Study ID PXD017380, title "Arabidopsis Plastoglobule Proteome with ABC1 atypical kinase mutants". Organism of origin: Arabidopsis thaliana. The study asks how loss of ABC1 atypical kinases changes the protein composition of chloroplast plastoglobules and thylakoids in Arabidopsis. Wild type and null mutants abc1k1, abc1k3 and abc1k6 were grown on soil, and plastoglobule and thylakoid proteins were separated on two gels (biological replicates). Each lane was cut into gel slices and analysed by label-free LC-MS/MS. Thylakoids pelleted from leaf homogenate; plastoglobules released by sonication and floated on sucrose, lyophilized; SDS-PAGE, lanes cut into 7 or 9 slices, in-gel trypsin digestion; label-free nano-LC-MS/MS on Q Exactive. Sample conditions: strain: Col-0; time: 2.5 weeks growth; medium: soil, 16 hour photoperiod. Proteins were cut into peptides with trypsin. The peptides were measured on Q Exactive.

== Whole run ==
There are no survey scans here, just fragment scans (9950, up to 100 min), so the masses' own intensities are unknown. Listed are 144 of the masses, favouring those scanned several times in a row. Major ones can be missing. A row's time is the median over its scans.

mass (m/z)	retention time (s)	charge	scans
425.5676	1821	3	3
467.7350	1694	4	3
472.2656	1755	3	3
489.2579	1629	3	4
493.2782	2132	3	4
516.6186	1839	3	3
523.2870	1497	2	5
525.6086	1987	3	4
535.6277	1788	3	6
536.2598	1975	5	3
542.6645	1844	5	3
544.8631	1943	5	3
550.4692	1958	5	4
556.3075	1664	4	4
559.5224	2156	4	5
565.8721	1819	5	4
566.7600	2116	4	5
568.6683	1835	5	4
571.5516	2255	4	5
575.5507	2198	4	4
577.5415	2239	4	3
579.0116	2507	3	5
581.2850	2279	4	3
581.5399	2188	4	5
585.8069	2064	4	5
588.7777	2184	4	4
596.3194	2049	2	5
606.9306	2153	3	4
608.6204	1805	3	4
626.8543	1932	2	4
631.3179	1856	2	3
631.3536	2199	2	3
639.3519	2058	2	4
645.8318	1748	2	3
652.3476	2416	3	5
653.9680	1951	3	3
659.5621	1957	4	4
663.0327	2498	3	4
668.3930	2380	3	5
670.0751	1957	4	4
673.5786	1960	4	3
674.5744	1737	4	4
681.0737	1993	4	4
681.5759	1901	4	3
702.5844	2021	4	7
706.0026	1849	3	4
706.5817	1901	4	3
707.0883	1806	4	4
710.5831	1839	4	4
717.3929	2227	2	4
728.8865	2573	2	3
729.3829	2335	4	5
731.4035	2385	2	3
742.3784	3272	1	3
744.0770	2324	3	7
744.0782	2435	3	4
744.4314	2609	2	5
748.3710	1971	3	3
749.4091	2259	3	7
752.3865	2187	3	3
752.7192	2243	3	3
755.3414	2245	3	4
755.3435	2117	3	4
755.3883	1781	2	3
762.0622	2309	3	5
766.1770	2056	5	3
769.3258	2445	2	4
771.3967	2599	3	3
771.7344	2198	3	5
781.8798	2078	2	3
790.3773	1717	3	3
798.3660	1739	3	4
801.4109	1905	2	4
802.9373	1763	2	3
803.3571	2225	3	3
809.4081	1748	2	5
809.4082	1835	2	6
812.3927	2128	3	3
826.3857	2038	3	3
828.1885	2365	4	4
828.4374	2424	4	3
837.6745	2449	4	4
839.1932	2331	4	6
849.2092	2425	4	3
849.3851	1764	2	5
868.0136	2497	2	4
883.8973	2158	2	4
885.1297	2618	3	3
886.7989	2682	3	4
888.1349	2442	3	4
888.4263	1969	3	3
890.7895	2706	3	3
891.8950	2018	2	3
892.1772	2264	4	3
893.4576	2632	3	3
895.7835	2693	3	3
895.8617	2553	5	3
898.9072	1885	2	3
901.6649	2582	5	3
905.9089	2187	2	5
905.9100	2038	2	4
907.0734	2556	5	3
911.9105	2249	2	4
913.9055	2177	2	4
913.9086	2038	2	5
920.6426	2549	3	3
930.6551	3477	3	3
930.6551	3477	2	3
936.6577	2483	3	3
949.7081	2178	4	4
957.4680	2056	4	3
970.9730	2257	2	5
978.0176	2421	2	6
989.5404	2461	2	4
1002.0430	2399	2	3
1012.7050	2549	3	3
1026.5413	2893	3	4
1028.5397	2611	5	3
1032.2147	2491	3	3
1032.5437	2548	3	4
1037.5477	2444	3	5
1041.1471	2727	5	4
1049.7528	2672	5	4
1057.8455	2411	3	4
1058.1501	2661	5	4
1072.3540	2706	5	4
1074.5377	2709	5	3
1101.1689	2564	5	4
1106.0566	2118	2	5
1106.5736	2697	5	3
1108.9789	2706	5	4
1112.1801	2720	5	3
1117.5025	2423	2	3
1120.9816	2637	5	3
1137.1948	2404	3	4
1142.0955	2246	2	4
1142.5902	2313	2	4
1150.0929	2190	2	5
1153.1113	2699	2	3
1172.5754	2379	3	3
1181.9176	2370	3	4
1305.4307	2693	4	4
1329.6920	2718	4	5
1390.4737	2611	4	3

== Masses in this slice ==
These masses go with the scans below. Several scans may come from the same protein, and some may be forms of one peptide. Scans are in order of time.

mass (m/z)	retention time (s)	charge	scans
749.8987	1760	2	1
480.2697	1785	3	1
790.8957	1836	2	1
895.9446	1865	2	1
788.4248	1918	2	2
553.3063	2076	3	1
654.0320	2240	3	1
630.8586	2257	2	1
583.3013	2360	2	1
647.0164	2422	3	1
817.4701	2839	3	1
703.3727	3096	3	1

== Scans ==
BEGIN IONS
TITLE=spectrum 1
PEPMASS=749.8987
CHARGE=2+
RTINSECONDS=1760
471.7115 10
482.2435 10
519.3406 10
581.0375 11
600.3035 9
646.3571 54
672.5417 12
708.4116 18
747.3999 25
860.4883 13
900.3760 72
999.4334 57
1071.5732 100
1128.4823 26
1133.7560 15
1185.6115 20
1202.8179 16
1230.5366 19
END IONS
Top candidate: AIENPNLTPSSSLR (confidence 0.90)
From: GATA zinc finger protein (At3g52610, A0A5S9XKC1)
Explained peaks: 646.3571 (y(6)); 747.3999 (y(7)); 860.4883 (y(8)); 1071.5732 (y(10)); 1185.6115 (y(11))

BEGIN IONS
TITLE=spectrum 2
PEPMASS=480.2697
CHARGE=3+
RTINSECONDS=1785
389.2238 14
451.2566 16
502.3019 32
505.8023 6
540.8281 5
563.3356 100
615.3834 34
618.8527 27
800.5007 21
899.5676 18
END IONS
Top candidate: SPEPEVK[+57.0215]ILVDR (confidence 0.40)
From: Photosystem I P700 chlorophyll a apoprotein A1 (psaA, P56766), if the peptide is right
Explained peaks: 502.3019 (y(4)); 615.3834 (y(5)); 800.5007 (y(6)); 899.5676 (y(7)); 563.3356 (y(9)++); 451.2566 (y(11)+++); 505.8023 (y(8)-H2O++); 618.8527 (y(10)-H2O++)

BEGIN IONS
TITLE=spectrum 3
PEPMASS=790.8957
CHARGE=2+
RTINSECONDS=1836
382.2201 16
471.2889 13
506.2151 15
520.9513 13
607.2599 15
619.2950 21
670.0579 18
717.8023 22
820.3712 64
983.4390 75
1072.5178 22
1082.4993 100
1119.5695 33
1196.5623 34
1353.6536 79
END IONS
Top candidate: VQASIVYGGSIDEDK (confidence 0.90)
From: Aldehyde dehydrogenase family 3 member F1 (ALDH3F1, Q70E96)
Explained peaks: 506.2151 (y(4)); 619.2950 (y(5)); 820.3712 (y(8)); 983.4390 (y(9)); 1082.4993 (y(10)); 1353.6536 (y(13))

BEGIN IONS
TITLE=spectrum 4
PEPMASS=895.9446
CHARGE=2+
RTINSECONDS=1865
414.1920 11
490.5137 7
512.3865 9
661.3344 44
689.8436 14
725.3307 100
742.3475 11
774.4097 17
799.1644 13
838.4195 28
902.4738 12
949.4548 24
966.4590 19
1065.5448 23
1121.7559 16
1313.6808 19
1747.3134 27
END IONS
Top candidate: IADNPTNVQLP[+15.9949]GMYNK (confidence 0.55); or IADNPTNVQLPGM[+15.9949]YNK (confidence 0.35)
From: Ribulose bisphosphate carboxylase/oxygenase activase, chloroplastic (RCA, P10896)
Explained peaks, taking the likeliest candidate: 725.3307 (y(6)); 838.4195 (y(7)); 966.4590 (y(8)); 1065.5448 (y(9)); 414.1920 (b(4)); 949.4548 (y(8)-NH3)

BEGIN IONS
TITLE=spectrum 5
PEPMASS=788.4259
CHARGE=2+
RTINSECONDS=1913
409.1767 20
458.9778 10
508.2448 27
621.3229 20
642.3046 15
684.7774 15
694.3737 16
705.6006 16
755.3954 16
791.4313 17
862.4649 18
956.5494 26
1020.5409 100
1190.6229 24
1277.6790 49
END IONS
Top candidate: AVQSGLGTAAVIVM[+15.9949]DK (confidence 0.99)
From: NADH dehydrogenase [ubiquinone] flavoprotein 1, mitochondrial (At5g08530, Q9FNN5)
Explained peaks: 409.1767 (y(3)); 508.2448 (y(4)); 621.3229 (y(5)); 791.4313 (y(7)); 862.4649 (y(8)); 1020.5409 (y(10)); 1190.6229 (y(12)); 1277.6790 (y(13)); 694.3737 (y(14)-H2O++)

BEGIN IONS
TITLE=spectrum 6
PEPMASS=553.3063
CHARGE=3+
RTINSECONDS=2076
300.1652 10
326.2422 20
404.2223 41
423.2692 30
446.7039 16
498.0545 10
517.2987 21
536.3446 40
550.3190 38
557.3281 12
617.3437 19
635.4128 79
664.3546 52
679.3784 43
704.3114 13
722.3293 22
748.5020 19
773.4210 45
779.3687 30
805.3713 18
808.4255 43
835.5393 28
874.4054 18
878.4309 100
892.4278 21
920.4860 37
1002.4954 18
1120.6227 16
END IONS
Top candidate: LHGPEMGTSIVLIYK (confidence 0.90)
From: Glutamate--tRNA ligase, chloroplastic/mitochondrial (OVA3, Q9FEA2)
Explained peaks: 536.3446 (y(4)); 635.4128 (y(5)); 748.5020 (y(6)); 722.3293 (b(7)); 805.3713 (b(8)-H2O); 446.7039 (b(9)-H2O++); 326.2422 (internal IVL)

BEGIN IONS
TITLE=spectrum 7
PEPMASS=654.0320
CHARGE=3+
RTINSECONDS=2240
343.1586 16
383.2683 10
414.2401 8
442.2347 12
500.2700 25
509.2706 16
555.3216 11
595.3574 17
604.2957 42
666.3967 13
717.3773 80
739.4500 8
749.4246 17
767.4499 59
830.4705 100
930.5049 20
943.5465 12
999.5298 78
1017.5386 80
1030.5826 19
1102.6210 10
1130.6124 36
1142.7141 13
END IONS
Top candidate: ILRPDATYSILIDNVEK (confidence 0.99)
From: Calreticulin-2 (CRT2, Q38858)
Explained peaks: 604.2957 (y(5)); 717.3773 (y(6)); 830.4705 (y(7)); 943.5465 (y(8)); 1030.5826 (y(9)); 595.3574 (b(5)); 666.3967 (b(6)); 767.4499 (b(7)); 930.5049 (b(8)); 1017.5386 (b(9)); 509.2706 (b(9)++); 1130.6124 (b(10)); 749.4246 (b(7)-H2O); 999.5298 (b(9)-H2O); 500.2700 (b(9)-H2O++); 739.4500 (a(7)); 1102.6210 (a(10))

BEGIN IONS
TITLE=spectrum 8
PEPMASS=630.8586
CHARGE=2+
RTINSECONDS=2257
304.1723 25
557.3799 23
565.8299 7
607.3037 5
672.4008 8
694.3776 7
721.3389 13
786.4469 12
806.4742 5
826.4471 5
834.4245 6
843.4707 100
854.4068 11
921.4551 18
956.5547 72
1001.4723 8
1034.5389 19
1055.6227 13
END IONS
Top candidate: ILLSLNFGNNR (confidence 0.50); or LLLSLNFGNNR (confidence 0.50)
From: Leucine-rich repeat (LRR) family protein (At1g33600, Q9FW48)
Explained peaks, taking the likeliest candidate: 721.3389 (y(6)); 834.4245 (y(7)); 921.4551 (y(8)); 1034.5389 (y(9))
Probable second peptide in the scan: GFVLGNDGVLLR, 2+, precursor 630.36. Ions: 557.3799 (y(5)); 672.4008 (y(6)); 786.4469 (y(7)); 843.4707 (y(8)); 956.5547 (y(9)); 1055.6227 (y(10))

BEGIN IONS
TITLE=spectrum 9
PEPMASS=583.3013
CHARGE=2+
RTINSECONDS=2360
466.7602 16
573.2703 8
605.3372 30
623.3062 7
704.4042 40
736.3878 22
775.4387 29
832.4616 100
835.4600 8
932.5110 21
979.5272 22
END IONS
Top candidate: ADFGAVMDVLK (confidence 0.99)
From: Threonine synthase 1, chloroplastic (TS1, Q9S7B5)
Explained peaks: 605.3372 (y(5)); 704.4042 (y(6)); 775.4387 (y(7)); 832.4616 (y(8)); 979.5272 (y(9))
Probable second peptide in the scan: SFPVLFDVDK, 2+, precursor 583.81. Ions: 623.3062 (y(5)); 736.3878 (y(6)); 835.4600 (y(7)); 932.5110 (y(8))

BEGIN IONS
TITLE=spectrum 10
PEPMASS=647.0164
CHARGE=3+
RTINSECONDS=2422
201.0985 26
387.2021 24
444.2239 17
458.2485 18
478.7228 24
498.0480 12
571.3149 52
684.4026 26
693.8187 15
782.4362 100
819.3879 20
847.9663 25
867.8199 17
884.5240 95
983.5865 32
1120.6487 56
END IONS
Top candidate: FPMPQFAHVSLILAPDR (confidence 0.99)
From: Glutamate--tRNA ligase, chloroplastic/mitochondrial (OVA3, Q9FEA2)
Explained peaks: 387.2021 (y(3)); 571.3149 (y(5)); 684.4026 (y(6)); 884.5240 (y(8)); 983.5865 (y(9)); 1120.6487 (y(10)); 782.4362 (y(14)++); 847.9663 (y(15)++); 819.3879 (b(7)); 478.7228 (b(8)++); 444.2239 (internal PQFA)

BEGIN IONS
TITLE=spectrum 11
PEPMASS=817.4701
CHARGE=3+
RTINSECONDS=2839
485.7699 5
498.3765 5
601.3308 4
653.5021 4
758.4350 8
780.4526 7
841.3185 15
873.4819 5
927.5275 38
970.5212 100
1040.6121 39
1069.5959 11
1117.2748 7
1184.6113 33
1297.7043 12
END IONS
Top candidate: LNVKPDIFILLDVPDEILIDR (confidence 0.90)
From: Adenylate kinase 5, chloroplastic (At5g35170, Q8VYL1)
Explained peaks: 758.4350 (y(6)); 873.4819 (y(7)); 970.5212 (y(8)); 485.7699 (y(8)++); 1069.5959 (y(9)); 1184.6113 (y(10)); 1297.7043 (y(11)); 780.4526 (b(7)); 927.5275 (b(8)); 1040.6121 (b(9))

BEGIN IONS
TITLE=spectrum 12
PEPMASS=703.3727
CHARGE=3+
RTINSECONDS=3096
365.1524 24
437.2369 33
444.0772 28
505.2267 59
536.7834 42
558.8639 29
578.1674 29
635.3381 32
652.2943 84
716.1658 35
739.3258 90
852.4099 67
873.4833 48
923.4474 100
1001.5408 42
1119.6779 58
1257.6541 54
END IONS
Top candidate: IGTLM[+15.9949]ELVQALALSFADDGK (confidence 0.90)
From: Adenylate kinase 5, chloroplastic (At5g35170, Q8VYL1)
Explained peaks: 505.2267 (y(5)); 652.2943 (y(6)); 739.3258 (y(7)); 852.4099 (y(8)); 923.4474 (y(9)); 873.4833 (b(8)); 1001.5408 (b(9))

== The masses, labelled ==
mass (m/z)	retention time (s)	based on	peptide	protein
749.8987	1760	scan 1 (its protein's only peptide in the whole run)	AIENPNLTPSSSLR	GATA zinc finger protein (A0A5S9XKC1) (rests on one peptide)
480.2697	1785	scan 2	SPEPEVK[+57.0215]ILVDR (only a guess)	psaA, if the peptide is right
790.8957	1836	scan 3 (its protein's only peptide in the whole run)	VQASIVYGGSIDEDK	ALDH3F1 (rests on one peptide)
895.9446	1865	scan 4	IADNPTNVQLP[+15.9949]GMYNK (site uncertain)	RCA
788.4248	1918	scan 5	AVQSGLGTAAVIVM[+15.9949]DK	At5g08530
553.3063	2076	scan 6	LHGPEMGTSIVLIYK	OVA3
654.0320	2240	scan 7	ILRPDATYSILIDNVEK	CRT2
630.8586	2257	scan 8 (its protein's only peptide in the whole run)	ILLSLNFGNNR (I or L uncertain)	Leucine-rich repeat (LRR) family protein (Q9FW48) (rests on one peptide)
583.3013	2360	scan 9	ADFGAVMDVLK	TS1
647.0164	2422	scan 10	FPMPQFAHVSLILAPDR	OVA3
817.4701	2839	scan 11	LNVKPDIFILLDVPDEILIDR	At5g35170
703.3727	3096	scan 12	IGTLM[+15.9949]ELVQALALSFADDGK	At5g35170

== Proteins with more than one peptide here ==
- Scans 6 and 10: 2 peptides of Glutamate--tRNA ligase, chloroplastic/mitochondrial (OVA3, Q9FEA2). These scans cover residues 283-299 and 509-523 of its 570 residues.
- Scans 11 and 12: 2 peptides of Adenylate kinase 5, chloroplastic (At5g35170, Q8VYL1). These scans cover residues 179-199 and 360-379 of its 588 residues.